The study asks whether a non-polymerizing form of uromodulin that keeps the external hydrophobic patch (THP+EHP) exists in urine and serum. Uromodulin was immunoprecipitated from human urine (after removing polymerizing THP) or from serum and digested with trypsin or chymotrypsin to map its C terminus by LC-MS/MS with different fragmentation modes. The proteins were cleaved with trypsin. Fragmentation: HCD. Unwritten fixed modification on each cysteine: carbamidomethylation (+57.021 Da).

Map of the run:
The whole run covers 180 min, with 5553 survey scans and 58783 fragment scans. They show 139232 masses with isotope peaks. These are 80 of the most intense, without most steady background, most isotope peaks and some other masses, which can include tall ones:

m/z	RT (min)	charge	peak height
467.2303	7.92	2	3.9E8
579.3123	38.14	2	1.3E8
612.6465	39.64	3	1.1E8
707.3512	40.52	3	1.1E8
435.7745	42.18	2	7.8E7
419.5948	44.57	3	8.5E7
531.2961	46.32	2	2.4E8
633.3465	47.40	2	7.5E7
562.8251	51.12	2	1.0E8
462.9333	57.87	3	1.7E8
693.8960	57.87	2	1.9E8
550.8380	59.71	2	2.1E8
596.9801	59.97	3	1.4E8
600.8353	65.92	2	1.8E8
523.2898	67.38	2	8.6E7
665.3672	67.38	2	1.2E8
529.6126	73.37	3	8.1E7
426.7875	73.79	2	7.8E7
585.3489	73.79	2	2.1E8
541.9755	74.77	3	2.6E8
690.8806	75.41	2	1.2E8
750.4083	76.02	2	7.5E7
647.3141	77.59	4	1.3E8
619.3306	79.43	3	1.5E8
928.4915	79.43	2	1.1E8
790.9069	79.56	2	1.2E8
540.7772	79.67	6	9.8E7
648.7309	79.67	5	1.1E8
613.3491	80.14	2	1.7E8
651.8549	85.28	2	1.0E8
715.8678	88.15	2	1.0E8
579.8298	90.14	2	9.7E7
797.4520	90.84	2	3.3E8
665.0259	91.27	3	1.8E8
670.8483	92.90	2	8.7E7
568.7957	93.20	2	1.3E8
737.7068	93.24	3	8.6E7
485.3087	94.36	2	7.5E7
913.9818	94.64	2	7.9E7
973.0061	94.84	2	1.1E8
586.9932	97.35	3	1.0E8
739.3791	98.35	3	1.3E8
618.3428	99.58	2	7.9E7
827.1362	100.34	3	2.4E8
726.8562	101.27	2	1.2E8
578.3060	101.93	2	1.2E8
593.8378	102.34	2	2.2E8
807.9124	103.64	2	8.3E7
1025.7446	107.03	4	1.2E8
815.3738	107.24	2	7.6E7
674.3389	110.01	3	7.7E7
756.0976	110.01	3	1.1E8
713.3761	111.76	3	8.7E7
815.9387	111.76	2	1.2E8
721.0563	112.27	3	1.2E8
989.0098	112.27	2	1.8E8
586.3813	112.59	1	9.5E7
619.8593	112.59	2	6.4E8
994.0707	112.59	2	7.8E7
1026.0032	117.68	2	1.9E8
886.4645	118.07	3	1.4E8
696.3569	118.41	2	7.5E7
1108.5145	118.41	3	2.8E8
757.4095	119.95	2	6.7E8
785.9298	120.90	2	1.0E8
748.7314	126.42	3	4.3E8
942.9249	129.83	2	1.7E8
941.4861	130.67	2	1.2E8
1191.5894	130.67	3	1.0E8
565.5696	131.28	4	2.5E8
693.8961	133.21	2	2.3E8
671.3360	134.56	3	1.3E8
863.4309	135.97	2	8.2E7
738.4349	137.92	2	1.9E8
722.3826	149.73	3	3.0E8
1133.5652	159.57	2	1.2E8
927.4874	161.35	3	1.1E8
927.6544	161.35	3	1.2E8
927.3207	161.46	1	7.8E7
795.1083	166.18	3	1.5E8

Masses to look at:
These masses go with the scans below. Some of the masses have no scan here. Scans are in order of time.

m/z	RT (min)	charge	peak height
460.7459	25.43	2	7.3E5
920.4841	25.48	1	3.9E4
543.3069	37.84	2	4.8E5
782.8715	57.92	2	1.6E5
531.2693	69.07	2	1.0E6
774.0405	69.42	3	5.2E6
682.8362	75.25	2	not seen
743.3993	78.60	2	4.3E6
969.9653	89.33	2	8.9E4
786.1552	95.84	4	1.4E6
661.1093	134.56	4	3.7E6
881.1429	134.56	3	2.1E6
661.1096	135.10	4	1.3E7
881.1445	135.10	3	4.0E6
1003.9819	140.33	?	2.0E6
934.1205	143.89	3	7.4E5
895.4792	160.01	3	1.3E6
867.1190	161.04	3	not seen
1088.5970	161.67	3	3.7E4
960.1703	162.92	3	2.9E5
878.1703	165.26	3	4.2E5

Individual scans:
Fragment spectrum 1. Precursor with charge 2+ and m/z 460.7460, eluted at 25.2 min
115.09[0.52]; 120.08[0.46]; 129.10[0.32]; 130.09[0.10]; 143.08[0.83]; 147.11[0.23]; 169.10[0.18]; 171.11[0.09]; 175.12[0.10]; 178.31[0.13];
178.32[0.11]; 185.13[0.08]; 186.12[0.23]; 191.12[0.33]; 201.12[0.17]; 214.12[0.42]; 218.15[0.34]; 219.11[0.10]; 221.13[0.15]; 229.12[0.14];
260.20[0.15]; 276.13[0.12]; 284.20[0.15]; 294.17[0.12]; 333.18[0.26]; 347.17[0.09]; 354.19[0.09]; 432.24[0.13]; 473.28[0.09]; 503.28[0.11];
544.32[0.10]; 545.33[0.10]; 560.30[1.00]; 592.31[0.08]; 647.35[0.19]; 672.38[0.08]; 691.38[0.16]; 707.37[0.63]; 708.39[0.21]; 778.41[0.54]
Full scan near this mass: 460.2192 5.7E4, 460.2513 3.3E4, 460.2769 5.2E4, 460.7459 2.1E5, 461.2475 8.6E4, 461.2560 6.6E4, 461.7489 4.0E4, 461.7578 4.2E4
Likeliest peptide: AAAFGAVDAK
Probability correct: 99%
Lower-ranked matches: nothing close
Ion assignments:
115.09[0.52] = a2; 120.08[0.46] = imm F; 129.10[0.32] = y1-H2O; 130.09[0.10] = y1-NH3; 143.08[0.83] = b2; 147.11[0.23] = y1; 169.10[0.18] = unknown; 171.11[0.09] = AV internal; 175.12[0.10] = unknown; 178.31[0.13] = unknown;
178.32[0.11] = unknown; 185.13[0.08] = unknown; 186.12[0.23] = a3; 191.12[0.33] = AF-CO internal; 201.12[0.17] = y2-NH3; 214.12[0.42] = b3; 218.15[0.34] = y2; 219.11[0.10] = AF internal; 221.13[0.15] = unknown; 229.12[0.14] = unknown;
260.20[0.15] = unknown; 276.13[0.12] = AFG internal; 284.20[0.15] = unknown; 294.17[0.12] = unknown; 333.18[0.26] = y3; 347.17[0.09] = AAFG internal; 354.19[0.09] = y7++; 432.24[0.13] = y4; 473.28[0.09] = unknown; 503.28[0.11] = y5;
544.32[0.10] = unknown; 545.33[0.10] = unknown; 560.30[1.00] = y6; 592.31[0.08] = unknown; 647.35[0.19] = unknown; 672.38[0.08] = unknown; 691.38[0.16] = unknown; 707.37[0.63] = y7; 708.39[0.21] = unknown; 778.41[0.54] = y8

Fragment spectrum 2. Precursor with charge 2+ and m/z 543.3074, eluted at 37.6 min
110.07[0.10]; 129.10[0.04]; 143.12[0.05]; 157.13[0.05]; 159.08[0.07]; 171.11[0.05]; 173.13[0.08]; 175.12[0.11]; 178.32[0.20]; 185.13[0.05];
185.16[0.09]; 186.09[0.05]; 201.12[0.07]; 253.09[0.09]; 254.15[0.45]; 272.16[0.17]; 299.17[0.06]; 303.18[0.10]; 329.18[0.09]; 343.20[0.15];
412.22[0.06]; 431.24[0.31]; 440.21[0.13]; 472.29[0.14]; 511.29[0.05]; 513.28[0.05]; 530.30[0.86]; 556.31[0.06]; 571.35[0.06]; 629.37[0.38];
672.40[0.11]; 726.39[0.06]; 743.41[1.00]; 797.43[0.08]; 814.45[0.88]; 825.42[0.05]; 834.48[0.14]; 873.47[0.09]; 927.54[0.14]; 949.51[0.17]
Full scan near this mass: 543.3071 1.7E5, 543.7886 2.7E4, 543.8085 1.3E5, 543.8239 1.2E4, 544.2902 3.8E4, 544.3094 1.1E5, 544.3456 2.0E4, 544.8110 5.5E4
Likeliest peptide: ASLANVVQQR
Probability correct: 99%
Lower-ranked matches: nothing close
Ion assignments:
110.07[0.10] = unknown; 129.10[0.04] = unknown; 143.12[0.05] = unknown; 157.13[0.05] = LA-CO internal; 159.08[0.07] = b2; 171.11[0.05] = unknown; 173.13[0.08] = SL-CO internal; 175.12[0.11] = y1; 178.32[0.20] = unknown; 185.13[0.05] = LA internal;
185.16[0.09] = unknown; 186.09[0.05] = AN internal; 201.12[0.07] = SL internal; 253.09[0.09] = unknown; 254.15[0.45] = b3-H2O; 272.16[0.17] = b3; 299.17[0.06] = LAN internal; 303.18[0.10] = y2; 329.18[0.09] = unknown; 343.20[0.15] = b4;
412.22[0.06] = unknown; 431.24[0.31] = y3; 440.21[0.13] = b5-NH3; 472.29[0.14] = unknown; 511.29[0.05] = unknown; 513.28[0.05] = y4-NH3; 530.30[0.86] = y4; 556.31[0.06] = b6; 571.35[0.06] = unknown; 629.37[0.38] = y5;
672.40[0.11] = unknown; 726.39[0.06] = y6-NH3; 743.41[1.00] = y6; 797.43[0.08] = y7-NH3; 814.45[0.88] = y7; 825.42[0.05] = unknown; 834.48[0.14] = unknown; 873.47[0.09] = unknown; 927.54[0.14] = y8; 949.51[0.17] = unknown

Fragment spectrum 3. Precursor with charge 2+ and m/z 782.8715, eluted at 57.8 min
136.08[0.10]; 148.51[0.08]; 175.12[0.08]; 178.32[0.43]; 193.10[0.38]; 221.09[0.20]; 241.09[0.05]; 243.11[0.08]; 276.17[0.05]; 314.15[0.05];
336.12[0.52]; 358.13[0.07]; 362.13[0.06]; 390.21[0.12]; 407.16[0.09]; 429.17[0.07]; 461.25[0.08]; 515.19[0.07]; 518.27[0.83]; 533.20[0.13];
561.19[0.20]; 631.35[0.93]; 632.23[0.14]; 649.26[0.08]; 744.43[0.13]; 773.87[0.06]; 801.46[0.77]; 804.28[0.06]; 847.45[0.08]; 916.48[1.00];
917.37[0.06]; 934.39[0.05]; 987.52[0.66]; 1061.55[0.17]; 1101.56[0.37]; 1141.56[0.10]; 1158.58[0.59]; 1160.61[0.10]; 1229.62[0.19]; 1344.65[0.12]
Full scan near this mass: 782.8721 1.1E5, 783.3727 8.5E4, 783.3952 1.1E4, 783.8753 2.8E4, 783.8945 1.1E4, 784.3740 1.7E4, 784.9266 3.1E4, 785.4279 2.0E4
Likeliest peptide: GYDAGNADGIIGANTR
Probability correct: 99%
Lower-ranked matches: nothing close
Ion assignments:
136.08[0.10] = imm Y; 148.51[0.08] = unknown; 175.12[0.08] = y1; 178.32[0.43] = unknown; 193.10[0.38] = a2; 221.09[0.20] = b2; 241.09[0.05] = unknown; 243.11[0.08] = AGN internal; 276.17[0.05] = y2; 314.15[0.05] = AGNA internal;
336.12[0.52] = b3; 358.13[0.07] = DAGN internal; 362.13[0.06] = unknown; 390.21[0.12] = y3; 407.16[0.09] = b4; 429.17[0.07] = unknown; 461.25[0.08] = y4; 515.19[0.07] = unknown; 518.27[0.83] = y5; 533.20[0.13] = unknown;
561.19[0.20] = b6-NH3; 631.35[0.93] = y6; 632.23[0.14] = b7-NH3; 649.26[0.08] = b7; 744.43[0.13] = y7; 773.87[0.06] = p-H2O++; 801.46[0.77] = y8; 804.28[0.06] = b9-NH3; 847.45[0.08] = unknown; 916.48[1.00] = y9;
917.37[0.06] = b10-NH3; 934.39[0.05] = b10; 987.52[0.66] = y10; 1061.55[0.17] = unknown; 1101.56[0.37] = y11; 1141.56[0.10] = y12-NH3; 1158.58[0.59] = y12; 1160.61[0.10] = unknown; 1229.62[0.19] = y13; 1344.65[0.12] = y14

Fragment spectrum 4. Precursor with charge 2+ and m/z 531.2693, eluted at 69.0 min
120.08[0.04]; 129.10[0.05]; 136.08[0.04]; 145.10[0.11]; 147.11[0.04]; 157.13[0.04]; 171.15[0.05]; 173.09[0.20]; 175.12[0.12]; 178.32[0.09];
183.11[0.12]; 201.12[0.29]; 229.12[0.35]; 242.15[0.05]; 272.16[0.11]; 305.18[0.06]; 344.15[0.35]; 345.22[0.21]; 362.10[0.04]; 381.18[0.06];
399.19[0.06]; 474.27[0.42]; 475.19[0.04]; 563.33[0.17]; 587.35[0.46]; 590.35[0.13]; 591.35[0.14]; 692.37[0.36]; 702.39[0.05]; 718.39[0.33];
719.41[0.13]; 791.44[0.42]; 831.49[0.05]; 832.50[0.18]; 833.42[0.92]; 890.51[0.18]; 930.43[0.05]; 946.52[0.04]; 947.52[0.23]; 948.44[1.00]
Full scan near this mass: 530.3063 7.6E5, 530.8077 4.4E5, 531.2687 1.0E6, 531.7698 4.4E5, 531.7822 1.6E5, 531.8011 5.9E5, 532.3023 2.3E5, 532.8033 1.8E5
Likeliest peptide: IDDMIEGLR
Probability correct: 99%
Lower-ranked matches: nothing close
Ion assignments:
120.08[0.04] = unknown; 129.10[0.05] = unknown; 136.08[0.04] = unknown; 145.10[0.11] = unknown; 147.11[0.04] = unknown; 157.13[0.04] = unknown; 171.15[0.05] = unknown; 173.09[0.20] = unknown; 175.12[0.12] = y1; 178.32[0.09] = unknown;
183.11[0.12] = unknown; 201.12[0.29] = a2; 229.12[0.35] = b2; 242.15[0.05] = unknown; 272.16[0.11] = unknown; 305.18[0.06] = unknown; 344.15[0.35] = b3; 345.22[0.21] = y3; 362.10[0.04] = DDM internal; 381.18[0.06] = unknown;
399.19[0.06] = unknown; 474.27[0.42] = y4; 475.19[0.04] = b4; 563.33[0.17] = unknown; 587.35[0.46] = y5; 590.35[0.13] = unknown; 591.35[0.14] = unknown; 692.37[0.36] = unknown; 702.39[0.05] = unknown; 718.39[0.33] = y6;
719.41[0.13] = unknown; 791.44[0.42] = unknown; 831.49[0.05] = unknown; 832.50[0.18] = unknown; 833.42[0.92] = y7; 890.51[0.18] = unknown; 930.43[0.05] = y8-H2O; 946.52[0.04] = unknown; 947.52[0.23] = unknown; 948.44[1.00] = y8
Probably mixed in: TAVVEGFALR, 2+, precursor 531.80. Ions: 173.09 (b2) | 272.16 (b3) | 563.33 (y5) | 692.37 (y6) | 791.44 (y7) | 890.51 (y8)

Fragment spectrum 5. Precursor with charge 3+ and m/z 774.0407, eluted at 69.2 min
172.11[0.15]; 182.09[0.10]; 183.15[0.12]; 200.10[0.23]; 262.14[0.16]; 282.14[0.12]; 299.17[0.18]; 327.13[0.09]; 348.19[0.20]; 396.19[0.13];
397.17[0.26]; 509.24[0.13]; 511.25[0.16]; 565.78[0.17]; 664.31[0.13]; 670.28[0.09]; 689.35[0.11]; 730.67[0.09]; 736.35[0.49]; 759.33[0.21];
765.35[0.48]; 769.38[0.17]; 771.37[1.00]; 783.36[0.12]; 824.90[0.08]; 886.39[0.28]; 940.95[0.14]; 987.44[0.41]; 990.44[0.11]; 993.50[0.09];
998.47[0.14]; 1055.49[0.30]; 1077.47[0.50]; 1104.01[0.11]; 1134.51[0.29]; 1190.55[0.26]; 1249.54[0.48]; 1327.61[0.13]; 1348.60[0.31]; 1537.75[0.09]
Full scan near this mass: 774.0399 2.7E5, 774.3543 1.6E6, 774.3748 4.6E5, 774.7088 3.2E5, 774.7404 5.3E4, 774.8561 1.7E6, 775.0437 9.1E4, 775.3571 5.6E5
Likeliest peptide: LPNDSQQPIHISADDAQLDDK
Probability correct: 99%
Lower-ranked matches: nothing close
Ion assignments:
172.11[0.15] = AQ-CO internal; 182.09[0.10] = unknown; 183.15[0.12] = a2; 200.10[0.23] = AQ internal; 262.14[0.16] = y2; 282.14[0.12] = unknown; 299.17[0.18] = unknown; 327.13[0.09] = PND internal; 348.19[0.20] = unknown; 396.19[0.13] = unknown;
397.17[0.26] = unknown; 509.24[0.13] = unknown; 511.25[0.16] = unknown; 565.78[0.17] = b10++; 664.31[0.13] = y12++; 670.28[0.09] = PNDSQQ internal; 689.35[0.11] = y6; 730.67[0.09] = unknown; 736.35[0.49] = y20+++; 759.33[0.21] = unknown;
765.35[0.48] = b7-H2O; 769.38[0.17] = y14++; 771.37[1.00] = unknown; 783.36[0.12] = b7; 824.90[0.08] = y15-NH3++; 886.39[0.28] = unknown; 940.95[0.14] = y17++; 987.44[0.41] = unknown; 990.44[0.11] = y9; 993.50[0.09] = b9;
998.47[0.14] = y18++; 1055.49[0.30] = y19++; 1077.47[0.50] = y10; 1104.01[0.11] = y20++; 1134.51[0.29] = unknown; 1190.55[0.26] = y11; 1249.54[0.48] = unknown; 1327.61[0.13] = y12; 1348.60[0.31] = unknown; 1537.75[0.09] = y14

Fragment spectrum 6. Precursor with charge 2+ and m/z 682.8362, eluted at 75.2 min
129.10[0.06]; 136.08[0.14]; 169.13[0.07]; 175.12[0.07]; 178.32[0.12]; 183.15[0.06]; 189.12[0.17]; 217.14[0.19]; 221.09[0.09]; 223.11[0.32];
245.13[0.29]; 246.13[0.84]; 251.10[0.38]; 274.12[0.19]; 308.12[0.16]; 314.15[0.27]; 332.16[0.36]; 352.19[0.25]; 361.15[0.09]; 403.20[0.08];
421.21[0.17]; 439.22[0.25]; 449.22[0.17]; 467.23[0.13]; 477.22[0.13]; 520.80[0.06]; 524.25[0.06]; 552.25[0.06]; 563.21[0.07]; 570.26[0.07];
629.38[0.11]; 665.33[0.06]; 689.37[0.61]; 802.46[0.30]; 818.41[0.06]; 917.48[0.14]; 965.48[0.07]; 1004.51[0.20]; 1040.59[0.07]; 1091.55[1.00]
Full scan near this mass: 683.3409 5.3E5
Likeliest peptide: CISSDLPFAQAR
Probability correct: 99%
Lower-ranked matches: nothing close
Ion assignments:
129.10[0.06] = unknown; 136.08[0.14] = unknown; 169.13[0.07] = unknown; 175.12[0.07] = y1; 178.32[0.12] = unknown; 183.15[0.06] = unknown; 189.12[0.17] = unknown; 217.14[0.19] = unknown; 221.09[0.09] = unknown; 223.11[0.32] = unknown;
245.13[0.29] = unknown; 246.13[0.84] = a2; 251.10[0.38] = unknown; 274.12[0.19] = b2; 308.12[0.16] = unknown; 314.15[0.27] = unknown; 332.16[0.36] = unknown; 352.19[0.25] = unknown; 361.15[0.09] = b3; 403.20[0.08] = unknown;
421.21[0.17] = unknown; 439.22[0.25] = unknown; 449.22[0.17] = unknown; 467.23[0.13] = unknown; 477.22[0.13] = unknown; 520.80[0.06] = unknown; 524.25[0.06] = unknown; 552.25[0.06] = unknown; 563.21[0.07] = b5; 570.26[0.07] = unknown;
629.38[0.11] = unknown; 665.33[0.06] = unknown; 689.37[0.61] = y6; 802.46[0.30] = y7; 818.41[0.06] = unknown; 917.48[0.14] = y8; 965.48[0.07] = unknown; 1004.51[0.20] = y9; 1040.59[0.07] = unknown; 1091.55[1.00] = y10

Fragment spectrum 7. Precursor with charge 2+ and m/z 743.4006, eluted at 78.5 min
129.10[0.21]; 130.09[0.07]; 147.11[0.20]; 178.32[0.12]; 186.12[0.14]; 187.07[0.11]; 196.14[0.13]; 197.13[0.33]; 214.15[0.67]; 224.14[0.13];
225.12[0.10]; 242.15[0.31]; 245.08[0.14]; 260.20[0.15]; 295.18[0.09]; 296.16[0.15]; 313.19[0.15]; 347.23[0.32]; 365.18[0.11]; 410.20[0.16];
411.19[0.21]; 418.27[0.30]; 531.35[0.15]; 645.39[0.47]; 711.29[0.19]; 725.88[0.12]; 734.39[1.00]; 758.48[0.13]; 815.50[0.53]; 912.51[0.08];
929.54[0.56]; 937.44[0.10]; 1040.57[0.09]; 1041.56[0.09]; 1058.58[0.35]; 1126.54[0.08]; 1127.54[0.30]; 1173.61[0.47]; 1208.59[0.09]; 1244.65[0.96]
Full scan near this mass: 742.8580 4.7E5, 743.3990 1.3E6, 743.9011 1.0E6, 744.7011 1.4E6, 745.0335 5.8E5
Likeliest peptide: QLADENGINLASIK
Probability correct: 99%
Lower-ranked matches: nothing close
Ion assignments:
129.10[0.21] = y1-H2O; 130.09[0.07] = y1-NH3; 147.11[0.20] = y1; 178.32[0.12] = unknown; 186.12[0.14] = unknown; 187.07[0.11] = AD internal; 196.14[0.13] = unknown; 197.13[0.33] = unknown; 214.15[0.67] = a2; 224.14[0.13] = b2-H2O;
225.12[0.10] = b2-NH3; 242.15[0.31] = b2; 245.08[0.14] = DE internal; 260.20[0.15] = y2; 295.18[0.09] = b3-H2O; 296.16[0.15] = b3-NH3; 313.19[0.15] = b3; 347.23[0.32] = y3; 365.18[0.11] = unknown; 410.20[0.16] = b4-H2O;
411.19[0.21] = b4-NH3; 418.27[0.30] = y4; 531.35[0.15] = y5; 645.39[0.47] = y6; 711.29[0.19] = b7-NH3; 725.88[0.12] = unknown; 734.39[1.00] = p-H2O++; 758.48[0.13] = y7; 815.50[0.53] = y8; 912.51[0.08] = y9-NH3;
929.54[0.56] = y9; 937.44[0.10] = b9-H2O; 1040.57[0.09] = y10-H2O; 1041.56[0.09] = y10-NH3; 1058.58[0.35] = y10; 1126.54[0.08] = unknown; 1127.54[0.30] = unknown; 1173.61[0.47] = y11; 1208.59[0.09] = b12-H2O; 1244.65[0.96] = y12

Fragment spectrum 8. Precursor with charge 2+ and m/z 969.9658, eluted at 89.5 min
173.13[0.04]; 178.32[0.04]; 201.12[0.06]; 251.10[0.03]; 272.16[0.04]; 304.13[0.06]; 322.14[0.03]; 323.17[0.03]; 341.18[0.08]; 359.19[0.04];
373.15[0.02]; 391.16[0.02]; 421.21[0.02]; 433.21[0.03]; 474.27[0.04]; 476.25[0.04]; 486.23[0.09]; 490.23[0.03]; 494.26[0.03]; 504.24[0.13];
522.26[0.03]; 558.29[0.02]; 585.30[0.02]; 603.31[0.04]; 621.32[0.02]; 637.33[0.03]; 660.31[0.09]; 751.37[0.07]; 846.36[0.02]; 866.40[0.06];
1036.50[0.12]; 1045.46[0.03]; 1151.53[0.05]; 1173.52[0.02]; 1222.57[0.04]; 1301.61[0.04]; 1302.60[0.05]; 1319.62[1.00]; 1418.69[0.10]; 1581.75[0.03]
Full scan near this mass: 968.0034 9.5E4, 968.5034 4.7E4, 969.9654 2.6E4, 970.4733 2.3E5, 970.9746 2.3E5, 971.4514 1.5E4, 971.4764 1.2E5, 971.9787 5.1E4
Likeliest peptide: FDQLEETATLHERHGR
Probability correct: 20%
Lower-ranked matches: GLMM[Oxidation]LTQNTAQAMGVSNR - 20%; GLMMLTQNTAQAM[Oxidation]GVSNR - 15%; GLM[Oxidation]MLTQNTAQAMGVSNR - 10%
Ion assignments (top candidate):
173.13[0.04] = unknown; 178.32[0.04] = unknown; 201.12[0.06] = unknown; 251.10[0.03] = unknown; 272.16[0.04] = unknown; 304.13[0.06] = unknown; 322.14[0.03] = unknown; 323.17[0.03] = unknown; 341.18[0.08] = unknown; 359.19[0.04] = unknown;
373.15[0.02] = b3-H2O; 391.16[0.02] = b3; 421.21[0.02] = unknown; 433.21[0.03] = unknown; 474.27[0.04] = unknown; 476.25[0.04] = a4; 486.23[0.09] = b4-H2O; 490.23[0.03] = unknown; 494.26[0.03] = y8-H2O++; 504.24[0.13] = b4;
522.26[0.03] = unknown; 558.29[0.02] = unknown; 585.30[0.02] = unknown; 603.31[0.04] = unknown; 621.32[0.02] = unknown; 637.33[0.03] = unknown; 660.31[0.09] = unknown; 751.37[0.07] = unknown; 846.36[0.02] = b7-NH3; 866.40[0.06] = unknown;
1036.50[0.12] = unknown; 1045.46[0.03] = unknown; 1151.53[0.05] = unknown; 1173.52[0.02] = unknown; 1222.57[0.04] = unknown; 1301.61[0.04] = unknown; 1302.60[0.05] = unknown; 1319.62[1.00] = unknown; 1418.69[0.10] = y12-NH3; 1581.75[0.03] = unknown
Probably mixed in: SIASYVPADGIDNYAQGAK, 2+, precursor 970.47. Ions: 201.12 (b2) | 272.16 (b3) | 359.19 (b4) | 474.27 (y5) | 522.26 (b5) | 621.32 (b6) | 637.33 (y6) | 751.37 (y7) | 866.40 (y8) | 1036.50 (y10) | 1151.53 (y11) | 1222.57 (y12) | 1319.62 (y13) | 1581.75 (y15)

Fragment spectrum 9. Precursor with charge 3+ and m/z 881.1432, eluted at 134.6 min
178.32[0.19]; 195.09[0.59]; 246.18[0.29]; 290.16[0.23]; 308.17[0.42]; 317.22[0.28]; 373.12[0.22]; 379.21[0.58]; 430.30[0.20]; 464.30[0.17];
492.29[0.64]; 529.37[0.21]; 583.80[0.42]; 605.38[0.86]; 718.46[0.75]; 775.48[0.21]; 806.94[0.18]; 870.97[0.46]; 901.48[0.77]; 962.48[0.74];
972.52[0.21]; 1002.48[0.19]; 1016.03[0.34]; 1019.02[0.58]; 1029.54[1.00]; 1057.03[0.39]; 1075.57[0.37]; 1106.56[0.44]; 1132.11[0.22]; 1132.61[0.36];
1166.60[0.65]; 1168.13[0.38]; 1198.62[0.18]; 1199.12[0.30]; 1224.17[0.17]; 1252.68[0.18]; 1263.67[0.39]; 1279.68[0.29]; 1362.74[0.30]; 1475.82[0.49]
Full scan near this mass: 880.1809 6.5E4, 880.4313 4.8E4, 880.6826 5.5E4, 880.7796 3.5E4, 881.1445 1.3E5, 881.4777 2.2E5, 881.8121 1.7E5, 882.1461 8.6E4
Likeliest peptide: HGLALLLGSTANDVLHGAPCDVLAVK
Probability correct: 99%
Lower-ranked matches: nothing close
Ion assignments:
178.32[0.19] = unknown; 195.09[0.59] = b2; 246.18[0.29] = y2; 290.16[0.23] = b3-H2O; 308.17[0.42] = b3; 317.22[0.28] = y3; 373.12[0.22] = PCD internal; 379.21[0.58] = b4; 430.30[0.20] = y4; 464.30[0.17] = a5;
492.29[0.64] = b5; 529.37[0.21] = y5; 583.80[0.42] = y11++; 605.38[0.86] = b6; 718.46[0.75] = b7; 775.48[0.21] = b8; 806.94[0.18] = b16++; 870.97[0.46] = b18++; 901.48[0.77] = y8; 962.48[0.74] = y19++;
972.52[0.21] = y9; 1002.48[0.19] = unknown; 1016.03[0.34] = unknown; 1019.02[0.58] = y20++; 1029.54[1.00] = y10; 1057.03[0.39] = b21++; 1075.57[0.37] = y21++; 1106.56[0.44] = b22++; 1132.11[0.22] = y22++; 1132.61[0.36] = y22++ 13C;
1166.60[0.65] = y11; 1168.13[0.38] = unknown; 1198.62[0.18] = b24++; 1199.12[0.30] = b24++ 13C; 1224.17[0.17] = y24++; 1252.68[0.18] = y25++; 1263.67[0.39] = b13; 1279.68[0.29] = y12; 1362.74[0.30] = b14; 1475.82[0.49] = b15

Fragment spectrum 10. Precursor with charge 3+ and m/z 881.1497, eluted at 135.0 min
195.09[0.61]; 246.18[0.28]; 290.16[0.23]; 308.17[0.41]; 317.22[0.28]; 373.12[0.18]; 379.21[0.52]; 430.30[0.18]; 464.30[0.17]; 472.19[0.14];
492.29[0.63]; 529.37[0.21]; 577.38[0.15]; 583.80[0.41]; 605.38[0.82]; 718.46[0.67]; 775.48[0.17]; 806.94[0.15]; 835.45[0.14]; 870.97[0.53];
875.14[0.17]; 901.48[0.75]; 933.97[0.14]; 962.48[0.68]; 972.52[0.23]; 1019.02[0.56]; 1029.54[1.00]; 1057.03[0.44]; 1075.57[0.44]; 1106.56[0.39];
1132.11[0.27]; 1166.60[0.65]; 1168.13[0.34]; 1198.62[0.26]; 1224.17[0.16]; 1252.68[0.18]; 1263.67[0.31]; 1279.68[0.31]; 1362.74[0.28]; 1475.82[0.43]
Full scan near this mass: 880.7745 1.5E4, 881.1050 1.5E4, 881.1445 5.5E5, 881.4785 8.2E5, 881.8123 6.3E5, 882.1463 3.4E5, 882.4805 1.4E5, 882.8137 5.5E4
Same precursor as scan 9 and at about the same time. Shared peaks include scan 9's y11++, y12, y19++, y20++, y21++, y22++, y24++ and y25++.
Likeliest peptide: HGLALLLGSTANDVLHGAPCDVLAVK
Probability correct: 90%
Lower-ranked matches: nothing close
Ion assignments:
195.09[0.61] = b2; 246.18[0.28] = y2; 290.16[0.23] = b3-H2O; 308.17[0.41] = b3; 317.22[0.28] = y3; 373.12[0.18] = PCD internal; 379.21[0.52] = b4; 430.30[0.18] = y4; 464.30[0.17] = a5; 472.19[0.14] = PCDV internal;
492.29[0.63] = b5; 529.37[0.21] = y5; 577.38[0.15] = a6; 583.80[0.41] = y11++; 605.38[0.82] = b6; 718.46[0.67] = b7; 775.48[0.17] = b8; 806.94[0.15] = b16++; 835.45[0.14] = b17++; 870.97[0.53] = b18++;
875.14[0.17] = p-H2O+++; 901.48[0.75] = y8; 933.97[0.14] = y18++; 962.48[0.68] = y19++; 972.52[0.23] = y9; 1019.02[0.56] = y20++; 1029.54[1.00] = y10; 1057.03[0.44] = b21++; 1075.57[0.44] = y21++; 1106.56[0.39] = b22++;
1132.11[0.27] = y22++; 1166.60[0.65] = y11; 1168.13[0.34] = unknown; 1198.62[0.26] = b24++; 1224.17[0.16] = y24++; 1252.68[0.18] = y25++; 1263.67[0.31] = b13; 1279.68[0.31] = y12; 1362.74[0.28] = b14; 1475.82[0.43] = b15

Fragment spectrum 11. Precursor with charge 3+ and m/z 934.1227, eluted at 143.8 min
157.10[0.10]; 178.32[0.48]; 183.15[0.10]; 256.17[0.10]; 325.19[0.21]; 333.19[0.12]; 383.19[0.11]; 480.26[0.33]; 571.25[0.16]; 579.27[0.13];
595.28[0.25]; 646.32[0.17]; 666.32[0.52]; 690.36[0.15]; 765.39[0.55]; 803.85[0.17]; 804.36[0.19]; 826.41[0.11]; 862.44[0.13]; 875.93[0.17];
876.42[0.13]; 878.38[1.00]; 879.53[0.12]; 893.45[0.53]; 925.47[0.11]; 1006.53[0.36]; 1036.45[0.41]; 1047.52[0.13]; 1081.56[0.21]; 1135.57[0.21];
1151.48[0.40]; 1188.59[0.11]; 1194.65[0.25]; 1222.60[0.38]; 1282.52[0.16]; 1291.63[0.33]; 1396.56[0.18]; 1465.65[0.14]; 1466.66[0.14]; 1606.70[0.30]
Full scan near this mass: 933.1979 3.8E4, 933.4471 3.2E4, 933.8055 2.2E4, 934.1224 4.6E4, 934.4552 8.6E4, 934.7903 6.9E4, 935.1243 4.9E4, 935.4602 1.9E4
Likeliest peptide: KFDWLTANASSDELSELQVADFGTR
Probability correct: 99%
Lower-ranked matches: nothing close
Ion assignments:
157.10[0.10] = unknown; 178.32[0.48] = unknown; 183.15[0.10] = unknown; 256.17[0.10] = unknown; 325.19[0.21] = unknown; 333.19[0.12] = y3; 383.19[0.11] = unknown; 480.26[0.33] = y4; 571.25[0.16] = unknown; 579.27[0.13] = unknown;
595.28[0.25] = y5; 646.32[0.17] = unknown; 666.32[0.52] = y6; 690.36[0.15] = b5; 765.39[0.55] = y7; 803.85[0.17] = unknown; 804.36[0.19] = unknown; 826.41[0.11] = unknown; 862.44[0.13] = b7; 875.93[0.17] = unknown;
876.42[0.13] = y8-NH3; 878.38[1.00] = unknown; 879.53[0.12] = unknown; 893.45[0.53] = y8; 925.47[0.11] = unknown; 1006.53[0.36] = y9; 1036.45[0.41] = unknown; 1047.52[0.13] = b9; 1081.56[0.21] = unknown; 1135.57[0.21] = y10;
1151.48[0.40] = unknown; 1188.59[0.11] = unknown; 1194.65[0.25] = unknown; 1222.60[0.38] = y11; 1282.52[0.16] = unknown; 1291.63[0.33] = unknown; 1396.56[0.18] = unknown; 1465.65[0.14] = b13; 1466.66[0.14] = b13 13C; 1606.70[0.30] = unknown

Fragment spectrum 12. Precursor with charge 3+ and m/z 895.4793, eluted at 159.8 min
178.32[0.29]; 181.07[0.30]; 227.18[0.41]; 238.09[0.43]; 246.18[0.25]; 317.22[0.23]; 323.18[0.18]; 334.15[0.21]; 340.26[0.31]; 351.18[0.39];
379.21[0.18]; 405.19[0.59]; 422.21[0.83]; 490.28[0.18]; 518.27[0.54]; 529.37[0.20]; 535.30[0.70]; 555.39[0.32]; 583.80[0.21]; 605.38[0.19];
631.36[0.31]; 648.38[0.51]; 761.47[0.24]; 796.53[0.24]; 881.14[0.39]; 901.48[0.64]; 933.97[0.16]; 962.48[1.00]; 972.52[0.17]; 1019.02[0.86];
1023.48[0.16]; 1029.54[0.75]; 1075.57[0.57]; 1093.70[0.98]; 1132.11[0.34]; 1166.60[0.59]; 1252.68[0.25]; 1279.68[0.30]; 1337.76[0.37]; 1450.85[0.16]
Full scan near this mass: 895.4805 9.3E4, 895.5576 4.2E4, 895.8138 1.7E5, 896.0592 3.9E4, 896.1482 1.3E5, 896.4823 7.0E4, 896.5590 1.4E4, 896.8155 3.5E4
Compared with scan 10, this peptide measures about 42.99 Da heavier. The peaks in common include scan 10's y11++, y12, y18++, y19++, y20++, y21++, y22++ and y25++. Moved by the same mass: that scan's b7 to 761.47.
Likeliest peptide: [Carbamyl]-HGLALLLGSTANDVLHGAPCDVLAVK
Probability correct: 85%
Lower-ranked matches: nothing close
Ion assignments:
178.32[0.29] = unknown; 181.07[0.30] = b1; 227.18[0.41] = LL internal; 238.09[0.43] = b2; 246.18[0.25] = y2; 317.22[0.23] = y3; 323.18[0.18] = a3; 334.15[0.21] = unknown; 340.26[0.31] = LLL internal; 351.18[0.39] = b3;
379.21[0.18] = LHGA internal; 405.19[0.59] = unknown; 422.21[0.83] = b4; 490.28[0.18] = unknown; 518.27[0.54] = unknown; 529.37[0.20] = y5; 535.30[0.70] = b5; 555.39[0.32] = unknown; 583.80[0.21] = y11++; 605.38[0.19] = unknown;
631.36[0.31] = unknown; 648.38[0.51] = b6; 761.47[0.24] = b7; 796.53[0.24] = unknown; 881.14[0.39] = unknown; 901.48[0.64] = y8; 933.97[0.16] = y18++; 962.48[1.00] = y19++; 972.52[0.17] = y9; 1019.02[0.86] = y20++;
1023.48[0.16] = unknown; 1029.54[0.75] = y10; 1075.57[0.57] = y21++; 1093.70[0.98] = unknown; 1132.11[0.34] = y22++; 1166.60[0.59] = y11; 1252.68[0.25] = y25++; 1279.68[0.30] = y12; 1337.76[0.37] = unknown; 1450.85[0.16] = unknown

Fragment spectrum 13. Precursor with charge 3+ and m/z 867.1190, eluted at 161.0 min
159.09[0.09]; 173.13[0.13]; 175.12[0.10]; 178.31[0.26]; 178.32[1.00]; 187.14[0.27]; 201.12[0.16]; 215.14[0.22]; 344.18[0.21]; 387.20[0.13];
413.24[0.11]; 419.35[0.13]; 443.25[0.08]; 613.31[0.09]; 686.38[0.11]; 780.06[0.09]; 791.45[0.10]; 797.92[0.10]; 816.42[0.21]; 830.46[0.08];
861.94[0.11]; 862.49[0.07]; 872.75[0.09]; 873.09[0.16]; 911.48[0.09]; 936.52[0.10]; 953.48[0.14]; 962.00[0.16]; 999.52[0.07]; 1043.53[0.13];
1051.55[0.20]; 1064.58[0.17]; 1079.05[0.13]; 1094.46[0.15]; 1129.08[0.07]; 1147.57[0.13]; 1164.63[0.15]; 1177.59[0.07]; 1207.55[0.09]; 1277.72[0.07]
Likeliest peptide: TLEVAYTVEGMQLIDHLSVLPDR
Probability correct: 99%
Lower-ranked matches: nothing close
Ion assignments:
159.09[0.09] = unknown; 173.13[0.13] = unknown; 175.12[0.10] = y1; 178.31[0.26] = unknown; 178.32[1.00] = unknown; 187.14[0.27] = a2; 201.12[0.16] = unknown; 215.14[0.22] = b2; 344.18[0.21] = b3; 387.20[0.13] = y3;
413.24[0.11] = LEVA internal; 419.35[0.13] = unknown; 443.25[0.08] = b4; 613.31[0.09] = unknown; 686.38[0.11] = y6; 780.06[0.09] = unknown; 791.45[0.10] = unknown; 797.92[0.10] = unknown; 816.42[0.21] = unknown; 830.46[0.08] = unknown;
861.94[0.11] = y15++; 862.49[0.07] = unknown; 872.75[0.09] = unknown; 873.09[0.16] = unknown; 911.48[0.09] = y16++; 936.52[0.10] = y8; 953.48[0.14] = unknown; 962.00[0.16] = y17++; 999.52[0.07] = unknown; 1043.53[0.13] = y18++;
1051.55[0.20] = y9; 1064.58[0.17] = unknown; 1079.05[0.13] = y19++; 1094.46[0.15] = unknown; 1129.08[0.07] = unknown; 1147.57[0.13] = unknown; 1164.63[0.15] = y10; 1177.59[0.07] = unknown; 1207.55[0.09] = unknown; 1277.72[0.07] = y11

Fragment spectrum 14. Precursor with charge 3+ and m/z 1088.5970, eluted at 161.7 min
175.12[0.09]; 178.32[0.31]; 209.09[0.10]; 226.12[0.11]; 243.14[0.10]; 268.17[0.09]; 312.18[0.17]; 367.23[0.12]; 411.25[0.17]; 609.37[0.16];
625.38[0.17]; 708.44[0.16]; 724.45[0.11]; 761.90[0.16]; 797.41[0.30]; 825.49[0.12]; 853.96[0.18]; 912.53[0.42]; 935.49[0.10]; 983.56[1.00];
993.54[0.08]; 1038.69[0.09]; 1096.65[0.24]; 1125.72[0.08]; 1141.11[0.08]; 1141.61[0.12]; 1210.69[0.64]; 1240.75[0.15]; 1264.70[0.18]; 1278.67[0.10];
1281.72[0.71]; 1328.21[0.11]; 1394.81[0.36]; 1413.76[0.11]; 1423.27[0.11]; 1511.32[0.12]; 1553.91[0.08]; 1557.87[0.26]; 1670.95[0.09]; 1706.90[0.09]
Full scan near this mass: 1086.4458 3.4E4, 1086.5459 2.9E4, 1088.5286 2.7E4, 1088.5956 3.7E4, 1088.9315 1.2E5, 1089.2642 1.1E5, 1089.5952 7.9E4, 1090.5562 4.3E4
Likeliest peptide: NKPVAVVGGGNTAVEEALYLANIASTVTLVHR
Probability correct: 99%
Lower-ranked matches: nothing close
Ion assignments:
175.12[0.09] = y1; 178.32[0.31] = unknown; 209.09[0.10] = unknown; 226.12[0.11] = b2-NH3; 243.14[0.10] = b2; 268.17[0.09] = PVA internal; 312.18[0.17] = y2; 367.23[0.12] = PVAV internal; 411.25[0.17] = y3; 609.37[0.16] = b6;
625.38[0.17] = y5; 708.44[0.16] = b7; 724.45[0.11] = y6; 761.90[0.16] = b16++; 797.41[0.30] = b17++; 825.49[0.12] = y7; 853.96[0.18] = b18++; 912.53[0.42] = y8; 935.49[0.10] = b19++; 983.56[1.00] = y9;
993.54[0.08] = b11; 1038.69[0.09] = unknown; 1096.65[0.24] = y10; 1125.72[0.08] = unknown; 1141.11[0.08] = b23++; 1141.61[0.12] = b23++ 13C; 1210.69[0.64] = y11; 1240.75[0.15] = unknown; 1264.70[0.18] = b14; 1278.67[0.10] = y25++;
1281.72[0.71] = y12; 1328.21[0.11] = y26++; 1394.81[0.36] = y13; 1413.76[0.11] = unknown; 1423.27[0.11] = unknown; 1511.32[0.12] = y30++; 1553.91[0.08] = unknown; 1557.87[0.26] = y14; 1670.95[0.09] = y15; 1706.90[0.09] = b18

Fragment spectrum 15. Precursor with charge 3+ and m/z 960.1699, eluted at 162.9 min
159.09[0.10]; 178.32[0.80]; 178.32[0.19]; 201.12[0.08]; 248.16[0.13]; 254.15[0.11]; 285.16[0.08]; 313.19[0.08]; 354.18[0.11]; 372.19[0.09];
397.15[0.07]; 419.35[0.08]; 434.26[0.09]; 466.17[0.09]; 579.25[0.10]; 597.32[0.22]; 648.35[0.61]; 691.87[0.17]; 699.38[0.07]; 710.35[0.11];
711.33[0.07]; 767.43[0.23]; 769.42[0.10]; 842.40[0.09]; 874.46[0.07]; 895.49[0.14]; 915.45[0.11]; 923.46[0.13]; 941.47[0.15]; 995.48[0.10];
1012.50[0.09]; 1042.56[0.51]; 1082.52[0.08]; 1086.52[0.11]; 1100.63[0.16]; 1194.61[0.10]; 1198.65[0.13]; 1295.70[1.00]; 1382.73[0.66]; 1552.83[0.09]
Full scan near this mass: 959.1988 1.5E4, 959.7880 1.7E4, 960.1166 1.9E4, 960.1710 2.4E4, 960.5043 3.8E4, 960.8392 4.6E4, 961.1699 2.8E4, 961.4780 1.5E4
Likeliest peptide: ENGGGSIINVASINGISPGVFQGIYSVTK
Probability correct: 90%
Lower-ranked matches: nothing close
Ion assignments:
159.09[0.10] = unknown; 178.32[0.80] = unknown; 178.32[0.19] = unknown; 201.12[0.08] = SI internal; 248.16[0.13] = y2; 254.15[0.11] = PGV internal; 285.16[0.08] = NVA internal; 313.19[0.08] = unknown; 354.18[0.11] = unknown; 372.19[0.09] = NVAS internal;
397.15[0.07] = b5-H2O; 419.35[0.08] = unknown; 434.26[0.09] = y4; 466.17[0.09] = unknown; 579.25[0.10] = unknown; 597.32[0.22] = y5; 648.35[0.61] = y12++; 691.87[0.17] = y13++; 699.38[0.07] = unknown; 710.35[0.11] = b8-H2O;
711.33[0.07] = b8-NH3; 767.43[0.23] = y7; 769.42[0.10] = unknown; 842.40[0.09] = b9; 874.46[0.07] = unknown; 895.49[0.14] = y8; 915.45[0.11] = unknown; 923.46[0.13] = b10-H2O; 941.47[0.15] = b10; 995.48[0.10] = b11-NH3;
1012.50[0.09] = b11; 1042.56[0.51] = y9; 1082.52[0.08] = b12-NH3; 1086.52[0.11] = unknown; 1100.63[0.16] = unknown; 1194.61[0.10] = b13-H2O; 1198.65[0.13] = y11; 1295.70[1.00] = y12; 1382.73[0.66] = y13; 1552.83[0.09] = y15

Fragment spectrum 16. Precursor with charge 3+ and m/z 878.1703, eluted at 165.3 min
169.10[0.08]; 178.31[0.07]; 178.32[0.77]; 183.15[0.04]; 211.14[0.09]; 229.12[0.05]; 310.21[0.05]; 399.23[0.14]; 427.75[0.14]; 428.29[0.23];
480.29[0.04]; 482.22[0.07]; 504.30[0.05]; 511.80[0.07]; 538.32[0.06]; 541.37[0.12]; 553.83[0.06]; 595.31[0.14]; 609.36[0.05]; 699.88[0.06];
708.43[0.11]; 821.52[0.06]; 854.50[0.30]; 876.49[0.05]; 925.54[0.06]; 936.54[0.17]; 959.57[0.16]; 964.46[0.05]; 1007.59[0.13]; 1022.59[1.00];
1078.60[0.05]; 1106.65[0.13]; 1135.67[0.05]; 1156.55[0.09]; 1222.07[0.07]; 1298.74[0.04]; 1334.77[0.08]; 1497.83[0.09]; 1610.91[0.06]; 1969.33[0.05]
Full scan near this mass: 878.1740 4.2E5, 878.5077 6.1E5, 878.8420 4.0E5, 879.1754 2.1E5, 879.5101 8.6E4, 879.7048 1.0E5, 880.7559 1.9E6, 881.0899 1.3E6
Likeliest peptide: NKGVPLVLDAVIDYLPAPTDIPAIK
Probability correct: 99%
Lower-ranked matches: nothing close
Ion assignments:
169.10[0.08] = PA internal; 178.31[0.07] = unknown; 178.32[0.77] = unknown; 183.15[0.04] = PL-CO internal; 211.14[0.09] = PL internal; 229.12[0.05] = LD internal; 310.21[0.05] = VPL internal; 399.23[0.14] = b4; 427.75[0.14] = y8++; 428.29[0.23] = y4;
480.29[0.04] = unknown; 482.22[0.07] = PAPTD internal; 504.30[0.05] = b10++; 511.80[0.07] = y10++; 538.32[0.06] = PLVLD internal; 541.37[0.12] = y5; 553.83[0.06] = b11++; 595.31[0.14] = PAPTDI internal; 609.36[0.05] = b6; 699.88[0.06] = unknown;
708.43[0.11] = b7; 821.52[0.06] = b8; 854.50[0.30] = y8; 876.49[0.05] = unknown; 925.54[0.06] = y9; 936.54[0.17] = b9; 959.57[0.16] = unknown; 964.46[0.05] = unknown; 1007.59[0.13] = b10; 1022.59[1.00] = y10;
1078.60[0.05] = unknown; 1106.65[0.13] = b11; 1135.67[0.05] = y11; 1156.55[0.09] = unknown; 1222.07[0.07] = unknown; 1298.74[0.04] = y12; 1334.77[0.08] = b13; 1497.83[0.09] = b14; 1610.91[0.06] = b15; 1969.33[0.05] = unknown

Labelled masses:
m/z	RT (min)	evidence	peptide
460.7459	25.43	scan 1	AAAFGAVDAK
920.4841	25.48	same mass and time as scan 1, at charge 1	AAAFGAVDAK
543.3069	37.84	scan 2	ASLANVVQQR
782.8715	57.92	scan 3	GYDAGNADGIIGANTR
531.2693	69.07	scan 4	IDDMIEGLR
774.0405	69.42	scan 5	LPNDSQQPIHISADDAQLDDK
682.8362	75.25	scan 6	CISSDLPFAQAR
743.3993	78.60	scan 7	QLADENGINLASIK
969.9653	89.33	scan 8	FDQLEETATLHERHGR (only a guess)
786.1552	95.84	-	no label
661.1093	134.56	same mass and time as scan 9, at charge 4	HGLALLLGSTANDVLHGAPCDVLAVK
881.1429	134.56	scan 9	HGLALLLGSTANDVLHGAPCDVLAVK
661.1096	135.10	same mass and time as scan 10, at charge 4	HGLALLLGSTANDVLHGAPCDVLAVK
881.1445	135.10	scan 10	HGLALLLGSTANDVLHGAPCDVLAVK
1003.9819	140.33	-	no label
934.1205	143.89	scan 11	KFDWLTANASSDELSELQVADFGTR
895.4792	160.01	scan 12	[Carbamyl]-HGLALLLGSTANDVLHGAPCDVLAVK
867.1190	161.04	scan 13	TLEVAYTVEGMQLIDHLSVLPDR
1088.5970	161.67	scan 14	NKPVAVVGGGNTAVEEALYLANIASTVTLVHR
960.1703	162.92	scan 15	ENGGGSIINVASINGISPGVFQGIYSVTK
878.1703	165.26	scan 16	NKGVPLVLDAVIDYLPAPTDIPAIK